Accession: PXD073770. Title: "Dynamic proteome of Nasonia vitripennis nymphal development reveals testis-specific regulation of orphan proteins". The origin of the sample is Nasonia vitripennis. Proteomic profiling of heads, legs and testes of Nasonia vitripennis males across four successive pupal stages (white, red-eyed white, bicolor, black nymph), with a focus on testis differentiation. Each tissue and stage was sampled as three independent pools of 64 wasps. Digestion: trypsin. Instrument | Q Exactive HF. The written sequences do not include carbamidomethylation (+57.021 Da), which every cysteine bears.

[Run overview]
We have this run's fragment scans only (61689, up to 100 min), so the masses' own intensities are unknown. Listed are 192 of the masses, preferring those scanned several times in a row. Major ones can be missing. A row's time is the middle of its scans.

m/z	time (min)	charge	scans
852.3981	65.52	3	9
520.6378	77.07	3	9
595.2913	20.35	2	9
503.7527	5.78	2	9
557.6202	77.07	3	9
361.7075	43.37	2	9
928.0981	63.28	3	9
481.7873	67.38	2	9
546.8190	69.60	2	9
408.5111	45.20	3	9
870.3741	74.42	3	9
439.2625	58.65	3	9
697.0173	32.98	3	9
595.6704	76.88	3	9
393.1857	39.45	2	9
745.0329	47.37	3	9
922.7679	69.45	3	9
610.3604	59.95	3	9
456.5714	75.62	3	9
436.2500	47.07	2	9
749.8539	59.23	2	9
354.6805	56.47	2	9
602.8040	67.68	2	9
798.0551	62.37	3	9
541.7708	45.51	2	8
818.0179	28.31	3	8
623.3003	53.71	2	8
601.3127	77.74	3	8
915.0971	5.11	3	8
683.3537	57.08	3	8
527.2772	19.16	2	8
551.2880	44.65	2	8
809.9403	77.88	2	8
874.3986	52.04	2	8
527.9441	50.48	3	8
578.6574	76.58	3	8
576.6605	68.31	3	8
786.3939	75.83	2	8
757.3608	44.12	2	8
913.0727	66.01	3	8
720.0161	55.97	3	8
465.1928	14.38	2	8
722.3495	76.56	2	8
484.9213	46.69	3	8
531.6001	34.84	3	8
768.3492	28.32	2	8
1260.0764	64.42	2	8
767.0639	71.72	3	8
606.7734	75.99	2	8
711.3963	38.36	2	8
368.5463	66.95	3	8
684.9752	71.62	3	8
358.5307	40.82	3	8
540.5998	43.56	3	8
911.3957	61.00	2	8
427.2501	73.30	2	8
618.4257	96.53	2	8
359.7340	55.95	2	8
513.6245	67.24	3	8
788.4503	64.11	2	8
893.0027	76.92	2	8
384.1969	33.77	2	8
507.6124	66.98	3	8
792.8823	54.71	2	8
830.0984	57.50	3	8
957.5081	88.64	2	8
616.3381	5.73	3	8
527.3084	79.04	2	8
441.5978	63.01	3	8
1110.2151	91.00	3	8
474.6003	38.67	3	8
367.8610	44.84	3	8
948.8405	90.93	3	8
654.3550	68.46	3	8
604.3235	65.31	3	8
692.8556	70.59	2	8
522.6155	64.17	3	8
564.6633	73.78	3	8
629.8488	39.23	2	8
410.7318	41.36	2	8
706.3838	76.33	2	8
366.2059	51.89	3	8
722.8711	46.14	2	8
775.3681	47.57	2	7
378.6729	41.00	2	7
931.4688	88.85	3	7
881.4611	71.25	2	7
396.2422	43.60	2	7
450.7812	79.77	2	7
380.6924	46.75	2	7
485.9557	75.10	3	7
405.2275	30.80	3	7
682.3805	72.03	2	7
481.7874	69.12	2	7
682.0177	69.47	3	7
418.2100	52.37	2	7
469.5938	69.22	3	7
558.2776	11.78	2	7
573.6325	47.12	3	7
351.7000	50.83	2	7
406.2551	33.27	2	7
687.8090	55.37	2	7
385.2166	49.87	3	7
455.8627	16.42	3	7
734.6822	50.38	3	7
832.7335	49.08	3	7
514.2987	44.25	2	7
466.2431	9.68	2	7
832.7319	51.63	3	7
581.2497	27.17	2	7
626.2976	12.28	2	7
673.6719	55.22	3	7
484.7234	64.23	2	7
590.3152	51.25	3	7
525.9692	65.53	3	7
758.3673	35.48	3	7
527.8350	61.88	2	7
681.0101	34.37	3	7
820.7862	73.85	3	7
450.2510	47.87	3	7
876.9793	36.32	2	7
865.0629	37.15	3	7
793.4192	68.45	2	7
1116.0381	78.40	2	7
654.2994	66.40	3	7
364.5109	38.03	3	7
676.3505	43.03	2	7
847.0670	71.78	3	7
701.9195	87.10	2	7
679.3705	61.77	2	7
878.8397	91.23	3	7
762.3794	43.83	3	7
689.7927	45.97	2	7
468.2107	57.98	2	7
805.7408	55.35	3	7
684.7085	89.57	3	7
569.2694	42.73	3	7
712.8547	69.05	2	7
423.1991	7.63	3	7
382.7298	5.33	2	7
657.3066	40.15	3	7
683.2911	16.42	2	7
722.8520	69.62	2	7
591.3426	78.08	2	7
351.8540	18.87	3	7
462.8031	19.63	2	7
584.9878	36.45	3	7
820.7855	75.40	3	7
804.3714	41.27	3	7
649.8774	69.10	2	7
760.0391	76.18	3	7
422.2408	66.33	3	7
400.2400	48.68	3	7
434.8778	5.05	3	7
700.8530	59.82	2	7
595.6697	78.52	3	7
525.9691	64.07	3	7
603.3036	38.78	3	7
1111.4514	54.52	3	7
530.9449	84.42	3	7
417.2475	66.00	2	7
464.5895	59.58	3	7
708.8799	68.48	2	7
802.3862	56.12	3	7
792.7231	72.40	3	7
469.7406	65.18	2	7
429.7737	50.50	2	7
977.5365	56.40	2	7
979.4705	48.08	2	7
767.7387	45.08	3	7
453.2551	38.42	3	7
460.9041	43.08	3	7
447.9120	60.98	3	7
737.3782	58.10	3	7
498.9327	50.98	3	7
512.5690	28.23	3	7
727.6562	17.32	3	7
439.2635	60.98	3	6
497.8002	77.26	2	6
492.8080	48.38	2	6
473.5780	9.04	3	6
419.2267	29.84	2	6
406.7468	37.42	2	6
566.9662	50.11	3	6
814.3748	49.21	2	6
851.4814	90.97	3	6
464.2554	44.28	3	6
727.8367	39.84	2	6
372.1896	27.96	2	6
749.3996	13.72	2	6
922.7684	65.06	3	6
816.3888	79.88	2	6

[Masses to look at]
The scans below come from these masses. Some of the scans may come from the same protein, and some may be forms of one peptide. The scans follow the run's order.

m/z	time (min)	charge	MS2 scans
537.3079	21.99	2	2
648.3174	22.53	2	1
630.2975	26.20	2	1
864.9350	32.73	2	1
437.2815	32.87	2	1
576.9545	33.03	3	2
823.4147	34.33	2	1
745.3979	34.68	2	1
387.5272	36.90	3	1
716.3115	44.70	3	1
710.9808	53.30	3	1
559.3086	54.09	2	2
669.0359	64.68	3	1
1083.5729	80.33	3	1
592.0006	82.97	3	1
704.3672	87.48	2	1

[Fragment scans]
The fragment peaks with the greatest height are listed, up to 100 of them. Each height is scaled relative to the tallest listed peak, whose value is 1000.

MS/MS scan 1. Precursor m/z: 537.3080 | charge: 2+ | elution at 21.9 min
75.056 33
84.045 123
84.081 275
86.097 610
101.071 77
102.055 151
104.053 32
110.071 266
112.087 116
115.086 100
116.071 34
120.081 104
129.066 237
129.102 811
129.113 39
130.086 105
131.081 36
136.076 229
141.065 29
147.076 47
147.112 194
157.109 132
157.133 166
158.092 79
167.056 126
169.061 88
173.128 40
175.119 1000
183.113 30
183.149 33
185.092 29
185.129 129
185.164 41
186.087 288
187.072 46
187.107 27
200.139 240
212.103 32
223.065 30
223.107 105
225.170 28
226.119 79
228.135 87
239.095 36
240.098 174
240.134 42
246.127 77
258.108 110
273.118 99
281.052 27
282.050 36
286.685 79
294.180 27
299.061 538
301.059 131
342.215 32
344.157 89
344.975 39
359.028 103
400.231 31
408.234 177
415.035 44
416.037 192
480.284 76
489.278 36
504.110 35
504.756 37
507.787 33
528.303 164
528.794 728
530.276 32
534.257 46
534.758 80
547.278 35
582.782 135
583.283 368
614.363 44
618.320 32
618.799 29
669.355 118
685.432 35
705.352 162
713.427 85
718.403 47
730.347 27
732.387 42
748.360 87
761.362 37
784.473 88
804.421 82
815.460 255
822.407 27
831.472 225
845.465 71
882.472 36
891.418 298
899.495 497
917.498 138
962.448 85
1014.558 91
Best candidate: RISAVSVADR
Match probability: 99%
Peak labels: 175.119 y1; 528.794 precursor-NH3++; 86.097 L/I immonium; 899.495 b9; 528.303 precursor-H2O++; 917.498 y9; 157.109 y1-H2O; 112.087 R-NH3 immonium; 273.118 y2-NH3; 344.157 y3-NH3; 784.473 b8; 713.427 b7; 804.421 y8; 158.092 y1-NH3; 614.363 b6; 129.113 a1; 882.472 b9-NH3; 547.278 y5; 685.432 a7
Looks chimeric with: LAGESESNLR [z=2] - 185.129 b2; 489.278 y4; 618.320 y5; 705.352 y6; 891.418 y8; 962.448 y9

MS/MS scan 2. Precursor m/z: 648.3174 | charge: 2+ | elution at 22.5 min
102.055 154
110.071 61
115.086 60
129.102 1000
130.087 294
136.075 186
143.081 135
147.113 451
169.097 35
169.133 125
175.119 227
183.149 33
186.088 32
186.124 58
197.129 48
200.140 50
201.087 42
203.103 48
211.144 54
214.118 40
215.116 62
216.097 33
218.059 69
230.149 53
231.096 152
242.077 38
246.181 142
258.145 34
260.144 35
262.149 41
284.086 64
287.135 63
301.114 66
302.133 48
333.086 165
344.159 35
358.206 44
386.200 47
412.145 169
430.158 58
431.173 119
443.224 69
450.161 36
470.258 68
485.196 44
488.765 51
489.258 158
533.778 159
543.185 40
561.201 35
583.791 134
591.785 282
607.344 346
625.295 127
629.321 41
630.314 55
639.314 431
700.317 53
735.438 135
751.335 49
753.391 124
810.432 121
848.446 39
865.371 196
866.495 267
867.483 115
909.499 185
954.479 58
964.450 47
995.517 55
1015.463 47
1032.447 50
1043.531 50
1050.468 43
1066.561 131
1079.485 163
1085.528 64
Best candidate: EGDQMKPYTVK
Match probability: 99%
Peak labels: 129.102 y1-H2O; 147.113 y1; 639.314 precursor-H2O++; 607.344 y5; 130.087 y1-NH3; 866.495 y7; 136.075 Y immonium; 412.145 b4-H2O; 489.258 y8-NH3++; 102.055 a1; 246.181 y2; 735.438 y6; 583.791 y10++; 301.114 internal GDQ; 284.086 b3-H2O; 430.158 b4; 488.765 y8-H2O++; 1032.447 b9-H2O; 1050.468 b9; 543.185 b5-H2O; 561.201 b5
Looks chimeric with: ATNVVAAYKETK [z=2] - 287.135 b3; 386.200 b4; 810.432 y7; 909.499 y8

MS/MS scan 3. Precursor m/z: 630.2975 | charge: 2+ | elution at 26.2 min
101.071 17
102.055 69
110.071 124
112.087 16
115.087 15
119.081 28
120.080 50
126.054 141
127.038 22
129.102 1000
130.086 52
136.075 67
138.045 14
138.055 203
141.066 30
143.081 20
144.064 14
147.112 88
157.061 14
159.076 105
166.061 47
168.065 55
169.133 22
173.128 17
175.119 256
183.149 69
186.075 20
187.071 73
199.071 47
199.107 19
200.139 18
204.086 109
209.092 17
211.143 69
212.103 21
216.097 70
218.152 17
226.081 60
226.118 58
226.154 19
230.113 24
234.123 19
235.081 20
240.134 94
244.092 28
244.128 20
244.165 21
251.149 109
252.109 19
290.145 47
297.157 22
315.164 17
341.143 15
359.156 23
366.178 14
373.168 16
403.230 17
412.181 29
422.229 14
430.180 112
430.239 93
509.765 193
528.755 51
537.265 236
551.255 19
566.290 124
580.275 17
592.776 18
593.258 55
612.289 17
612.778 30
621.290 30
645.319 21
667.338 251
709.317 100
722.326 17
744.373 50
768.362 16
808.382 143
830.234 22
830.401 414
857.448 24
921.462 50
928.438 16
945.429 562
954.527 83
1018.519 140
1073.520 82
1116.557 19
Best candidate: GEKDYTYIDR
Match probability: 99%
Peak labels: 945.429 y7; 830.401 y6; 175.119 y1; 667.338 y5; 537.265 y8++; 566.290 y4; 159.076 a2; 1073.520 y8; 187.071 b2; 102.055 E immonium; 136.075 Y immonium; 593.258 b5; 528.755 y8-NH3++; 290.145 y2; 621.290 precursor-H2O++; 412.181 b4-H2O; 297.157 b3-H2O; 592.776 y9-H2O++; 403.230 y3; 315.164 b3; 112.087 R-NH3 immonium; 373.168 internal EKD

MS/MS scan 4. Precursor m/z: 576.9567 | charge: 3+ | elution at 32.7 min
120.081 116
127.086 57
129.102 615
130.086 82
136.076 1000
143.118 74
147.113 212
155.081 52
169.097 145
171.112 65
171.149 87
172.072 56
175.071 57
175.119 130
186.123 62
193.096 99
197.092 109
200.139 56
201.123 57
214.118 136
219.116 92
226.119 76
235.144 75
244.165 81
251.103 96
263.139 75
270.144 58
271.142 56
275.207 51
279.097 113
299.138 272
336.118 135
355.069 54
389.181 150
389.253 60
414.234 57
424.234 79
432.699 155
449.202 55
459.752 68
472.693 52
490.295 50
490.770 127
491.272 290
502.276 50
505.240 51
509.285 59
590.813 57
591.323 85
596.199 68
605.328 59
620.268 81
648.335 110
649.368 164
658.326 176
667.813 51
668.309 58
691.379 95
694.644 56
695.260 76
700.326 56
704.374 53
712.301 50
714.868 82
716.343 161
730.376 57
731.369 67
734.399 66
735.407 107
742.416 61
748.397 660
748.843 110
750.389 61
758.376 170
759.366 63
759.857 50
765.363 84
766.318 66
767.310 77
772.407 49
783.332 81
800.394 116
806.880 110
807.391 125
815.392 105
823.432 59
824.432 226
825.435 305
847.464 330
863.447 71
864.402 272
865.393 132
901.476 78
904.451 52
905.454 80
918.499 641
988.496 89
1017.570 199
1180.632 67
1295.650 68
Best candidate: VNGYDYVAVGNSTNKK
Match probability: 99%
Peak labels: 136.076 Y immonium; 748.397 y7; 918.499 y9; 129.102 y1-H2O; 847.464 y8; 864.402 b8-H2O; 147.113 y1; 1017.570 y10; 758.376 y14++; 214.118 b2; 336.118 internal GYD; 279.097 internal YD; 806.880 y15-NH3++; 648.335 y12++; 197.092 b2-NH3; 815.392 y15++; 251.103 internal YD-CO; 691.379 y6; 130.086 y1-NH3; 424.234 y8++; 901.476 y9-NH3; 695.260 b6-NH3; 263.139 internal YV; 235.144 internal YV-CO; 143.118 internal VA-CO; 459.752 y9++; 1295.650 y12; 1180.632 y11; 731.369 y7-NH3; 171.112 internal VA; 186.123 a2; 389.253 y3; 509.285 y10++; 590.813 y11++; 730.376 y7-H2O; 172.072 internal NG; 271.142 b3; 449.202 internal DYVA; 275.207 y2; 712.301 b6; 490.295 y4

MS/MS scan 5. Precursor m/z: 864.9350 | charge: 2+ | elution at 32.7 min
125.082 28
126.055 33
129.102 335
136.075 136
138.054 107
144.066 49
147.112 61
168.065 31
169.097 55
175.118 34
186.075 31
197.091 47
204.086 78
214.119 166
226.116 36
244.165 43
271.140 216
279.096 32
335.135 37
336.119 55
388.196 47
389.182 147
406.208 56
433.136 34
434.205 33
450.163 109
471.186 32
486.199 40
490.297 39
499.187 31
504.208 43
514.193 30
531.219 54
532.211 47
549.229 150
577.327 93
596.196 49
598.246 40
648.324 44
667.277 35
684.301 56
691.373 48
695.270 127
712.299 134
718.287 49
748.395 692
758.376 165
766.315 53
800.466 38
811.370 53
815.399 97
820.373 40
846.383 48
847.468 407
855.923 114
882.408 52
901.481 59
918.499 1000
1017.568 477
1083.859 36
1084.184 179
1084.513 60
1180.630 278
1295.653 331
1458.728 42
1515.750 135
The same neutral mass as scan 4, at another charge and at about the same time. Recurring here: scan 4's y8, y9, y10, y11, y12, y12++, y14++ and y15++.
Best candidate: VNGYDYVAVGNSTNKK
Match probability: 99%
Peak labels: 918.499 y9; 748.395 y7; 1017.568 y10; 847.468 y8; 129.102 y1-H2O; 1295.653 y12; 1180.630 y11; 271.140 b3; 214.119 b2; 758.376 y14++; 549.229 b5; 136.075 Y immonium; 1515.750 y14; 712.299 b6; 695.270 b6-NH3; 855.923 precursor-H2O++; 450.163 internal NGYD; 815.399 y15++; 577.327 y5; 147.112 y1; 901.481 y9-NH3; 684.301 a6; 406.208 a4; 336.119 internal GYD; 531.219 b5-H2O; 811.370 b7; 882.408 b8; 691.373 y6; 197.091 b2-NH3; 532.211 b5-NH3; 648.324 y12++; 1458.728 y13; 490.297 y4; 335.135 internal NGY; 434.205 b4; 279.096 internal YD

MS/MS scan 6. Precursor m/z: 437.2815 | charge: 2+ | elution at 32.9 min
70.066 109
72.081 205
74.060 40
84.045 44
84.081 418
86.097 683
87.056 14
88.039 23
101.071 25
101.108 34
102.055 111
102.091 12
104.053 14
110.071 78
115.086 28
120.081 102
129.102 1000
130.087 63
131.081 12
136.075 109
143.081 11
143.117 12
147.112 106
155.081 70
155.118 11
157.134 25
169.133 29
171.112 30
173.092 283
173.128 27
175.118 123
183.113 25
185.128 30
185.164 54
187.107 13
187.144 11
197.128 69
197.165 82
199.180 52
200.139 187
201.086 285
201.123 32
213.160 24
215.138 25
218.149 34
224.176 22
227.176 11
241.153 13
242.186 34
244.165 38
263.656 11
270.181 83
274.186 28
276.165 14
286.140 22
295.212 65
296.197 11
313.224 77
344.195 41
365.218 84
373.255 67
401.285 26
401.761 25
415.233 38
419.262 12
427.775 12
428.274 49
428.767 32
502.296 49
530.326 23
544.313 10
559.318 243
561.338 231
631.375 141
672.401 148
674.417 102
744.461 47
Best candidate: AKLPVFAK
Match probability: 99%
Peak labels: 129.102 y1-H2O; 86.097 L/I immonium; 84.081 K-NH3 immonium; 561.338 y5; 72.081 V immonium; 200.139 b2; 70.066 P immonium; 147.112 y1; 120.081 F immonium; 674.417 y6; 365.218 y3; 313.224 b3; 197.128 b4-NH3++; 295.212 b3-H2O; 130.087 y1-NH3; 428.274 precursor-H2O++; 344.195 internal PVF; 415.233 internal PVFA; 218.149 y2; 101.108 K immonium; 428.767 precursor-NH3++; 201.123 y2-NH3; 183.113 b2-NH3; 401.761 y7++; 296.197 b3-NH3; 544.313 y5-NH3
Looks chimeric with: AELGEVVR [z=2] - 175.118 y1; 201.086 b2; 274.186 y2; 373.255 y3; 502.296 y4; 559.318 y5; 672.401 y6

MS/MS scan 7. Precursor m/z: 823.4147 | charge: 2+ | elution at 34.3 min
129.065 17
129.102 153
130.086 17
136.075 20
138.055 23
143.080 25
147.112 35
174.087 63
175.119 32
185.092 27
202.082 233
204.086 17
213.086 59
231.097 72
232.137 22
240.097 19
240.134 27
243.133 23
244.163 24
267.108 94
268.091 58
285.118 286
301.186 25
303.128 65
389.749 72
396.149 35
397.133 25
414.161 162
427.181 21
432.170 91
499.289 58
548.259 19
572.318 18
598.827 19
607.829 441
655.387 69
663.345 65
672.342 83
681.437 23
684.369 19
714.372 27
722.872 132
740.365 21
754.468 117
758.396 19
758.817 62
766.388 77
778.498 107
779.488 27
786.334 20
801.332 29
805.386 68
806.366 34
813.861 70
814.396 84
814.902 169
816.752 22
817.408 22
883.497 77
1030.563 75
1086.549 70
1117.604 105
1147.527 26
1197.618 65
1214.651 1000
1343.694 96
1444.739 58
Best candidate: NSTEPSFEVRPTGPK
Match probability: 99%
Peak labels: 1214.651 y11; 607.829 y11++; 285.118 b3-H2O; 202.082 b2; 814.902 precursor-NH3++; 414.161 b4-H2O; 129.102 y1-H2O; 722.872 y13++; 1117.604 y10; 1343.694 y12; 432.170 b4; 814.396 precursor-H2O++; 672.342 y12++; 883.497 y8; 766.388 y14++; 1030.563 y9; 231.097 internal TE; 655.387 y6; 1197.618 y11-NH3; 663.345 y12-H2O++; 303.128 b3; 174.087 a2; 213.086 internal TE-H2O; 1444.739 y13; 499.289 y5; 147.112 y1; 185.092 internal PS; 1147.527 b10; 301.186 y3; 244.163 y2; 598.827 y11-H2O++; 130.086 y1-NH3

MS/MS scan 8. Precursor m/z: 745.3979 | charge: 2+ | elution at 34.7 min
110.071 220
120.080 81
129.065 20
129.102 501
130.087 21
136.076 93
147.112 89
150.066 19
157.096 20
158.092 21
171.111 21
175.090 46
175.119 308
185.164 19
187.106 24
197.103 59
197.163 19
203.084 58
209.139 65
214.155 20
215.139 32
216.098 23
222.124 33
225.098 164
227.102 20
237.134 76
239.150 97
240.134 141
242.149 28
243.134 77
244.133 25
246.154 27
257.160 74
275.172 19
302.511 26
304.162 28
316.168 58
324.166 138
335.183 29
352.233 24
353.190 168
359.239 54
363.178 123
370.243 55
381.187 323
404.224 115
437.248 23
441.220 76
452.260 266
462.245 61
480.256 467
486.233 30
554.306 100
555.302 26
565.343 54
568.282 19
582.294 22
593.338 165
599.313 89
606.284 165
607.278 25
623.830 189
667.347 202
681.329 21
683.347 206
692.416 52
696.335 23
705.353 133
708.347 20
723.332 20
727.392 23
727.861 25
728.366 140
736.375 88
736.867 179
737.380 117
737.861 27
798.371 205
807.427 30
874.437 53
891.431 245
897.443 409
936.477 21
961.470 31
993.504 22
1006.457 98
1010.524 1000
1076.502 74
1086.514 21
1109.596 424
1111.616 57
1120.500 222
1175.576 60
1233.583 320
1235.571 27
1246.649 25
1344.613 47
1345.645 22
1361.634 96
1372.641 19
Best candidate: GVSHVIVDEIHER
Match probability: 90%
Peak labels: 1010.524 y8; 129.102 a2; 480.256 b5; 1109.596 y9; 897.443 y7; 381.187 b4; 175.119 y1; 452.260 a5; 110.071 H immonium; 683.347 y5; 798.371 y6; 667.347 y11++; 623.830 y10++; 736.867 precursor-NH3++; 353.190 a4; 593.338 b6; 225.098 internal SH; 324.166 internal VSH; 363.178 b4-H2O; 404.224 b8++; 554.306 y4; 736.375 precursor-H2O++; 243.134 internal EI; 441.220 y3; 237.134 internal HV; 209.139 internal HV-CO; 462.245 b5-H2O; 197.103 internal SH-CO; 565.343 a6; 692.416 b7; 215.139 internal EI-CO; 807.427 b8; 304.162 y2; 555.302 y9++; 1246.649 y10; 244.133 b3; 187.106 internal VS; 437.248 internal SHVI; 993.504 y8-NH3; 936.477 b9; 158.092 y1-NH3; 157.096 b2

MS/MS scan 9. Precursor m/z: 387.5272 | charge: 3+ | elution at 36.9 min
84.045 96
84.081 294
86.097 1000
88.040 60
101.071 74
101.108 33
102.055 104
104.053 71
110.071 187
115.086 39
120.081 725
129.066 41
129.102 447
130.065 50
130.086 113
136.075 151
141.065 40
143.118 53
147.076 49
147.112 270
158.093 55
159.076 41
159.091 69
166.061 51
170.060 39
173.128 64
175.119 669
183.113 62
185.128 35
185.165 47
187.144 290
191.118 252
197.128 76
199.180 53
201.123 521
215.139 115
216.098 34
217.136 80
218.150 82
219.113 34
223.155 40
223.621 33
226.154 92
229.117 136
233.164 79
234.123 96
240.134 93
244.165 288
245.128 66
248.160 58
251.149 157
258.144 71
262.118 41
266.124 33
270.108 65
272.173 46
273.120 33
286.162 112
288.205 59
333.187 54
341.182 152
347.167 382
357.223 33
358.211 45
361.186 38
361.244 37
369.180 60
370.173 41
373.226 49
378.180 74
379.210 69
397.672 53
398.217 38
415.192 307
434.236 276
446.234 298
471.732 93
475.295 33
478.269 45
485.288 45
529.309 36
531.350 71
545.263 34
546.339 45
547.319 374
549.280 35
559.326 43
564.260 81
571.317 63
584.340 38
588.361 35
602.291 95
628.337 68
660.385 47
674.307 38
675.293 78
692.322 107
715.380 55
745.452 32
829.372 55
Best candidate: AFLHQWCAK
Match probability: 99%
Peak labels: 86.097 L/I immonium; 120.081 F immonium; 201.123 y2-NH3; 129.102 y1-H2O; 415.192 y6++; 84.081 K-NH3 immonium; 147.112 y1; 191.118 a2; 110.071 H immonium; 130.086 y1-NH3; 692.322 y5; 84.045 Q-NH3 immonium; 471.732 y7++; 218.150 y2; 564.260 y4; 675.293 y5-NH3; 101.071 Q immonium; 378.180 y3; 159.091 W immonium; 379.210 internal LHQ; 829.372 y6; 398.217 internal FLH; 219.113 b2; 545.263 y8++; 101.108 K immonium
Looks chimeric with: DNKPFLVGDR [z=3] - 175.119 y1; 347.167 y3; 446.234 y4; 602.291 b5; 715.380 b6

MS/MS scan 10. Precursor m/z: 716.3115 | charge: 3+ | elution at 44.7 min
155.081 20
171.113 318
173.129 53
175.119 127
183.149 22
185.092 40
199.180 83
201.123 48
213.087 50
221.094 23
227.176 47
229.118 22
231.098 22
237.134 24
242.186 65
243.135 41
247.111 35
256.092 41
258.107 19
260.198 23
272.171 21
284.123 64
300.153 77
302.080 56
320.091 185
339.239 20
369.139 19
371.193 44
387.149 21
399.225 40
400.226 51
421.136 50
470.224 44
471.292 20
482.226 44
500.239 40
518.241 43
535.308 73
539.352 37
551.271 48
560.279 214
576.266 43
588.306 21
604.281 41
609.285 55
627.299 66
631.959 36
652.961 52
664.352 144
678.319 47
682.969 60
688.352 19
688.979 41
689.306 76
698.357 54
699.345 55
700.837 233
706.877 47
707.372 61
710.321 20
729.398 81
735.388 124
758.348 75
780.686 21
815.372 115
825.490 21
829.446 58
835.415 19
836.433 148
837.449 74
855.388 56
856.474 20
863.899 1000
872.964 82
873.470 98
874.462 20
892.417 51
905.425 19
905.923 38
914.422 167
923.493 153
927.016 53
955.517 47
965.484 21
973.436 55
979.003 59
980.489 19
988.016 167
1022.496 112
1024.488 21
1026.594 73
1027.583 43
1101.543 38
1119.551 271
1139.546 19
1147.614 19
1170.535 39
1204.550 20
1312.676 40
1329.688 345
Best candidate: DGM[Oxidation]TPNDFGQAYRPYNER
Match probability: 90%
Peak labels: 863.899 y14++; 700.837 y11++; 320.091 b3; 914.422 y15++; 175.119 y1; 815.372 y13++; 758.348 y12++; 627.299 y10++; 302.080 b3-H2O; 855.388 y14-NH3++; 421.136 b4; 678.319 y5; 256.092 b3-CH4SO; 905.923 y15-H2O++ isotope; 905.425 y15-H2O++

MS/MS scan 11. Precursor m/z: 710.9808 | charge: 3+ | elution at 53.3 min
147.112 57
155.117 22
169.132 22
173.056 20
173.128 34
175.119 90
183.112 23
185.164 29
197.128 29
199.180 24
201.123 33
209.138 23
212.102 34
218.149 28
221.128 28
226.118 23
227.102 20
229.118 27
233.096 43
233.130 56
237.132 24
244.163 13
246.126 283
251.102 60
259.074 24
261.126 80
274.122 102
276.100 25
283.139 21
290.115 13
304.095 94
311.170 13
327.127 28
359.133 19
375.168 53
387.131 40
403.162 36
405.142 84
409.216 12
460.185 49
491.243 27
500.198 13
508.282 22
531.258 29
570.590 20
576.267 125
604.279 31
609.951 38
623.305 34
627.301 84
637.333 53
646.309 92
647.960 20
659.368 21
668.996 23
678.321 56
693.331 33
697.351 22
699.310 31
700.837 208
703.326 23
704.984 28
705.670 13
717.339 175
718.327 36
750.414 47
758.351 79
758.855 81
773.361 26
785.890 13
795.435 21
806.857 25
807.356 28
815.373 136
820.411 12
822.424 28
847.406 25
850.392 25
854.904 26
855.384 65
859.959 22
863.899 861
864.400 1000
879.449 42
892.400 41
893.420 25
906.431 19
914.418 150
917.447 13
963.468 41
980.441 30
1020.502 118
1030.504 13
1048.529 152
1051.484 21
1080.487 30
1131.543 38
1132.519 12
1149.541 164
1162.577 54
Compared with scan 10, the neutral mass is about 15.99 Da lighter. Shared peaks include that scan's y1, y5, y10++, y11++, y12++, y13++, y14++ and y15++. Shifted by that mass: scan 10's b3 to 304.095, b4 to 405.142.
Best candidate: DGMTPNDFGQAYRPYNER
Match probability: 99%
Peak labels: 864.400 y14++ isotope; 863.899 y14++; 700.837 y11++; 914.418 y15++; 815.373 y13++; 304.095 b3; 175.119 y1; 405.142 b4; 627.301 y10++; 758.855 y12++ isotope; 758.351 y12++; 855.384 y14-NH3++; 678.321 y5; 375.168 internal PYN; 387.131 b4-H2O; 609.951 y15+++; 704.984 precursor-H2O+++; 327.127 internal PND; 807.356 y13-NH3++ isotope; 806.857 y13-NH3++; 276.100 a3; 1051.484 y8-NH3; 173.056 b2; 290.115 internal GMT

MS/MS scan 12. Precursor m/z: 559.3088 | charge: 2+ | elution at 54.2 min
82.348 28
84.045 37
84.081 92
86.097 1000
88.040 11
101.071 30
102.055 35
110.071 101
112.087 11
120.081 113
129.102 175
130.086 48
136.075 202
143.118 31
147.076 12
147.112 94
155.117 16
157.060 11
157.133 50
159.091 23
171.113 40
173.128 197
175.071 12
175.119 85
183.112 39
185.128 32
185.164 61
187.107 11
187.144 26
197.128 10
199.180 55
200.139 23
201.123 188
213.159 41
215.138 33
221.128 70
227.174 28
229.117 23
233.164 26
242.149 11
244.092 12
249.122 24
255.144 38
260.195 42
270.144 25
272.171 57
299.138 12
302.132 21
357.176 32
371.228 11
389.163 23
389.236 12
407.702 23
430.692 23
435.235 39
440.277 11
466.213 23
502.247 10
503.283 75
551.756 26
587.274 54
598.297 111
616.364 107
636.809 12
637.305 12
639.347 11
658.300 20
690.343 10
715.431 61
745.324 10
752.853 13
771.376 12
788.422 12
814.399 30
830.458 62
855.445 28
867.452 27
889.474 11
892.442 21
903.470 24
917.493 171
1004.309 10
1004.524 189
Best candidate: ISSDVINELK
Match probability: 99%
Peak labels: 86.097 L/I immonium; 173.128 a2; 1004.524 y9; 201.123 b2; 129.102 y1-H2O; 917.493 y8; 616.364 y5; 147.112 y1; 84.081 K-NH3 immonium; 503.283 y4; 830.458 y7; 715.431 y6; 185.164 internal VI-CO; 130.086 y1-NH3; 260.195 y2; 213.159 internal VI; 183.112 b2-H2O; 84.045 E-H2O immonium; 102.055 E immonium; 357.176 internal INE; 270.144 b3-H2O; 389.163 internal SSDV; 302.132 internal SDV; 175.071 internal SS; 147.076 internal SS-CO; 389.236 y3; 244.092 internal NE; 88.040 D immonium; 371.228 y3-H2O; 157.060 internal SS-H2O; 502.247 b5

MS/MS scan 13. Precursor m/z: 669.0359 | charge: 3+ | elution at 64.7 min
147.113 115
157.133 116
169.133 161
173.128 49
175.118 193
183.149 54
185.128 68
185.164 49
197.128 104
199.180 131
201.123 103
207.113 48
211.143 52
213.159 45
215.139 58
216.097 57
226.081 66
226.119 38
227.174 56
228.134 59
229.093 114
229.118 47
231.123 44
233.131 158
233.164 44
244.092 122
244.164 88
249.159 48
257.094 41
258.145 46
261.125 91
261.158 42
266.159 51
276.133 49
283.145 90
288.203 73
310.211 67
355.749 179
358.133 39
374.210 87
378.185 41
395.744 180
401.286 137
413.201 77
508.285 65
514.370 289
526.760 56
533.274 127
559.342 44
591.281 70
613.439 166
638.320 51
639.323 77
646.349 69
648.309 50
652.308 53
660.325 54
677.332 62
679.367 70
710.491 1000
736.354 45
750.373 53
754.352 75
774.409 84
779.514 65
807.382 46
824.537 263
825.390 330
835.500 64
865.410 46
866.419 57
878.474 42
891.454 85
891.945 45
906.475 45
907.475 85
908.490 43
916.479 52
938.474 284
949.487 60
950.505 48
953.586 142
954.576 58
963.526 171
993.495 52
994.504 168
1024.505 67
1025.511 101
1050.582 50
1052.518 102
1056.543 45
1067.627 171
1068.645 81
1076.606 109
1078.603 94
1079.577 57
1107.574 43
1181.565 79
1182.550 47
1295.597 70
Best candidate: KHEIMDAINENPVIIIR
Match probability: 99%
Peak labels: 710.491 y6; 825.390 b7; 514.370 y4; 938.474 b8; 824.537 y7; 175.118 y1; 355.749 y6++; 1067.627 y9; 613.439 y5; 169.133 internal PV-CO; 953.586 y8; 401.286 y3; 199.180 internal II-CO; 244.092 internal NE; 157.133 internal AI-CO; 197.128 internal PV; 1052.518 b9; 907.475 b16-NH3++; 1181.565 b10; 413.201 b7++; 639.323 b5; 754.352 b6; 288.203 y2; 1295.597 b11; 591.281 b10++; 185.128 internal AI; 310.211 internal PVI; 226.081 internal NE-H2O; 508.285 b4; 228.134 internal IN; 216.097 internal NE-CO; 227.174 internal II; 526.760 b9++; 266.159 b2; 1050.582 y9-NH3; 648.309 b11++; 185.164 internal VI-CO; 807.382 b7-H2O; 213.159 internal VI; 736.354 b6-H2O; 358.133 internal NEN

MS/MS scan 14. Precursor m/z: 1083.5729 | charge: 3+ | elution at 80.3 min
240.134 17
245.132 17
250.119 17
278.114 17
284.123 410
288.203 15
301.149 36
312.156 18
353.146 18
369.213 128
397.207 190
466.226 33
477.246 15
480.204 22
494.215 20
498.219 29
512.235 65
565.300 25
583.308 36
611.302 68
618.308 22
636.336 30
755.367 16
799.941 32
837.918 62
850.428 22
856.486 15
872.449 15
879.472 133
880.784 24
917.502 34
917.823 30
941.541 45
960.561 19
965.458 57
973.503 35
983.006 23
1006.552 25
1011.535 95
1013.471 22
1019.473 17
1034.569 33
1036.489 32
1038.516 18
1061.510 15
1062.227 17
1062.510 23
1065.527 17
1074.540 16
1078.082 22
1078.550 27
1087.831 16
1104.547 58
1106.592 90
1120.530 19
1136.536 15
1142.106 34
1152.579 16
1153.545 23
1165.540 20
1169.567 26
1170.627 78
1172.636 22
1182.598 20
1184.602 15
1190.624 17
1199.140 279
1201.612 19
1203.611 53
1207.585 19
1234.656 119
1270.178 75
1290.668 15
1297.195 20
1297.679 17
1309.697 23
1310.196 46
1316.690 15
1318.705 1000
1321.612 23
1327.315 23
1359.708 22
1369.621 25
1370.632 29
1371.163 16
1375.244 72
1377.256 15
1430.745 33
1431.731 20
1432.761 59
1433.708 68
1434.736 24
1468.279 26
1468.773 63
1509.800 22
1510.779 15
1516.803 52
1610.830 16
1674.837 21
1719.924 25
Best candidate: DVPADLPAAGGAGSGEGLIGGAININTPSRPVFR via the M+2 peak
Match probability: 90%
Peak labels: 1318.705 y28++; 284.123 internal PAD; 1199.140 y25++; 397.207 internal PADL; 1234.656 y26++; 1011.535 y32+++; 1106.592 y22++; 1170.627 y24++; 1270.178 y27++; 1375.244 y29++; 611.302 b6; 1468.773 y31++ isotope; 1432.761 y30++; 1516.803 y32++; 1310.196 y28-NH3++; 941.541 y18++; 583.308 a6; 1142.106 y23++; 1034.569 y20++; 799.941 y15++; 498.219 b5; 1468.279 y31++; 565.300 internal PADLPA; 1309.697 y28-H2O++; 1078.082 y21++; 480.204 b5-H2O; 850.428 b9; 312.156 b3; 240.134 internal PAA; 1190.624 y25-NH3++; 856.486 y16++

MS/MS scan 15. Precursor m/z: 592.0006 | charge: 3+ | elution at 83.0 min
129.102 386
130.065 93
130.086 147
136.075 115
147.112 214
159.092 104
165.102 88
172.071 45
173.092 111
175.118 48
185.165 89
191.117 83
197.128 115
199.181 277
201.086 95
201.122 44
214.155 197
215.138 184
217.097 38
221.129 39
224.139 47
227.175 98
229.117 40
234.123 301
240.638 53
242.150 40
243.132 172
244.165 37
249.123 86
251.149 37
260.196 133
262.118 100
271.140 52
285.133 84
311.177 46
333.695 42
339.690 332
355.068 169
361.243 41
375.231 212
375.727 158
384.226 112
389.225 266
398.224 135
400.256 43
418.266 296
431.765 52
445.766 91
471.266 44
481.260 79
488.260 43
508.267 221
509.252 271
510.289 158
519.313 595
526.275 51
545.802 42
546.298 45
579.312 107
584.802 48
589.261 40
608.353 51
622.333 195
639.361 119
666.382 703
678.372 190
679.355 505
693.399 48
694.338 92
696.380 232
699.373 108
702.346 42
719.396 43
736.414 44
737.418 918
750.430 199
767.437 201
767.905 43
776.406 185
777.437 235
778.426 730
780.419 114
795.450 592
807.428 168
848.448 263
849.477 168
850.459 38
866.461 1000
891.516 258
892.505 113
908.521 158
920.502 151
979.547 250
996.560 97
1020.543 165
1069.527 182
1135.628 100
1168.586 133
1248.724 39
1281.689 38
Best candidate: QLFHLGVIEAFTGTLK
Match probability: 99%
Peak labels: 866.461 y8; 737.418 y7; 778.426 b7-NH3; 666.382 y6; 519.313 y5; 795.450 b7; 679.355 b6-NH3; 129.102 y1-H2O; 339.690 b6-H2O++; 418.266 y4; 509.252 b4-NH3; 848.448 y8-H2O; 891.516 b8-NH3; 979.547 y9; 777.437 b7-H2O; 696.380 b6; 508.267 b4-H2O; 147.112 y1; 214.155 a2; 622.333 b5-NH3; 678.372 b6-H2O; 215.138 internal TL; 243.132 internal IE; 1020.543 b9-NH3; 510.289 b9-H2O++; 130.086 y1-NH3; 398.224 b7++; 260.196 y2; 639.361 b5; 197.128 internal TL-H2O; 173.092 internal EA-CO; 1135.628 y11; 201.086 internal EA; 445.766 b8-H2O++; 249.123 internal FT; 285.133 internal FH; 526.275 b4; 693.399 y13++; 224.139 b2-H2O; 311.177 b5-H2O++; 546.298 b10-NH3++; 201.122 y4-NH3++; 400.256 y4-H2O; 545.802 b10-H2O++; 333.695 y6++; 361.243 y3; 242.150 b2; 221.129 internal FT-CO; 1248.724 y12; 251.149 internal HL

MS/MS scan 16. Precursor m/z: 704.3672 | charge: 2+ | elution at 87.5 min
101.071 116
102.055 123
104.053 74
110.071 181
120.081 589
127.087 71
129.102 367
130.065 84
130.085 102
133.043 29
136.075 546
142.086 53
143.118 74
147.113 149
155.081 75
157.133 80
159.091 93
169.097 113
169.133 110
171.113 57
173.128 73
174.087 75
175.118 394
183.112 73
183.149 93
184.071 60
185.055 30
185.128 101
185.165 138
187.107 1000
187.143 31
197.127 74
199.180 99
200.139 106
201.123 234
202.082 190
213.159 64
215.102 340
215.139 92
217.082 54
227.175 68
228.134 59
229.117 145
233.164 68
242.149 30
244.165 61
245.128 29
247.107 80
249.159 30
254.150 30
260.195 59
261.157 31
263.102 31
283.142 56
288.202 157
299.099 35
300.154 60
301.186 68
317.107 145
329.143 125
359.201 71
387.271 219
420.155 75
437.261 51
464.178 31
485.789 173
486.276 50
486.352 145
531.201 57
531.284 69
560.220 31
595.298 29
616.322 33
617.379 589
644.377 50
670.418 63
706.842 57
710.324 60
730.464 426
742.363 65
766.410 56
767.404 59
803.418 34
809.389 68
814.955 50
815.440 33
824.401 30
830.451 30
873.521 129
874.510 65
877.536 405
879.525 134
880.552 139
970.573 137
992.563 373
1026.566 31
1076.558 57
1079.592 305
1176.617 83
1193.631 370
Best candidate: DVNSDFIMVVLR
Match probability: 99%
Peak labels: 187.107 a2; 617.379 y5; 120.081 F immonium; 730.464 y6; 877.536 y7; 175.118 y1; 992.563 y8; 1193.631 y10; 215.102 b2; 1079.592 y9; 387.271 y3; 202.082 internal NS; 288.202 y2; 317.107 internal NSD; 185.165 internal VL-CO; 329.143 b3; 1176.617 y10-NH3; 174.087 internal NS-CO; 104.053 M immonium; 233.164 internal FI-CO; 213.159 internal VL; 184.071 internal NS-H2O; 531.201 b5; 299.099 internal NSD-H2O; 261.157 internal FI; 263.102 internal DF; 464.178 internal NSDF

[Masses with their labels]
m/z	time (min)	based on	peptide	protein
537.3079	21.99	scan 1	RISAVSVADR	RNA helicase (A0A7M7GA21)
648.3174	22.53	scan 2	EGDQMKPYTVK	RNA helicase (A0A7M7GA21)
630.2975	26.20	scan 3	GEKDYTYIDR	RNA helicase (A0A7M7GA21)
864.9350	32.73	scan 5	VNGYDYVAVGNSTNKK	RNA helicase (A0A7M7GA21)
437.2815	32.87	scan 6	AKLPVFAK	RNA helicase (A0A7M7GA21)
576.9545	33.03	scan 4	VNGYDYVAVGNSTNKK	RNA helicase (A0A7M7GA21)
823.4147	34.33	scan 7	NSTEPSFEVRPTGPK	RNA helicase (A0A7M7GA21)
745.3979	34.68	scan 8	GVSHVIVDEIHER	RNA helicase (A0A7M7GA21)
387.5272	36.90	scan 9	AFLHQWCAK	RNA helicase (A0A7M7GA21)
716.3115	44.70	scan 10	DGM[Oxidation]TPNDFGQAYRPYNER	RNA helicase (A0A7M7GA21)
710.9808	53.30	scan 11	DGMTPNDFGQAYRPYNER	RNA helicase (A0A7M7GA21)
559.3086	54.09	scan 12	ISSDVINELK	RNA helicase (A0A7M7GA21)
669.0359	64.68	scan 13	KHEIMDAINENPVIIIR	RNA helicase (A0A7M7GA21)
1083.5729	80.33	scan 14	DVPADLPAAGGAGSGEGLIGGAININTPSRPVFR via the M+2 peak	RNA helicase (A0A7M7GA21)
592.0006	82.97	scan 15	QLFHLGVIEAFTGTLK	RNA helicase (A0A7M7GA21)
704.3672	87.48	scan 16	DVNSDFIMVVLR	RNA helicase (A0A7M7GA21)

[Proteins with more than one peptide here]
- Scans 1, 2, 3, 4, 5, 6, 7, 8, 9, 10, 11, 12, 13, 14, 15 and 16: 14 peptides of RNA helicase (A0A7M7GA21). These scans cover residues 6-29, 40-55, 79-140, 236-251, 255-275, 387-411, 448-457 and 505-529 of its 1259 residues.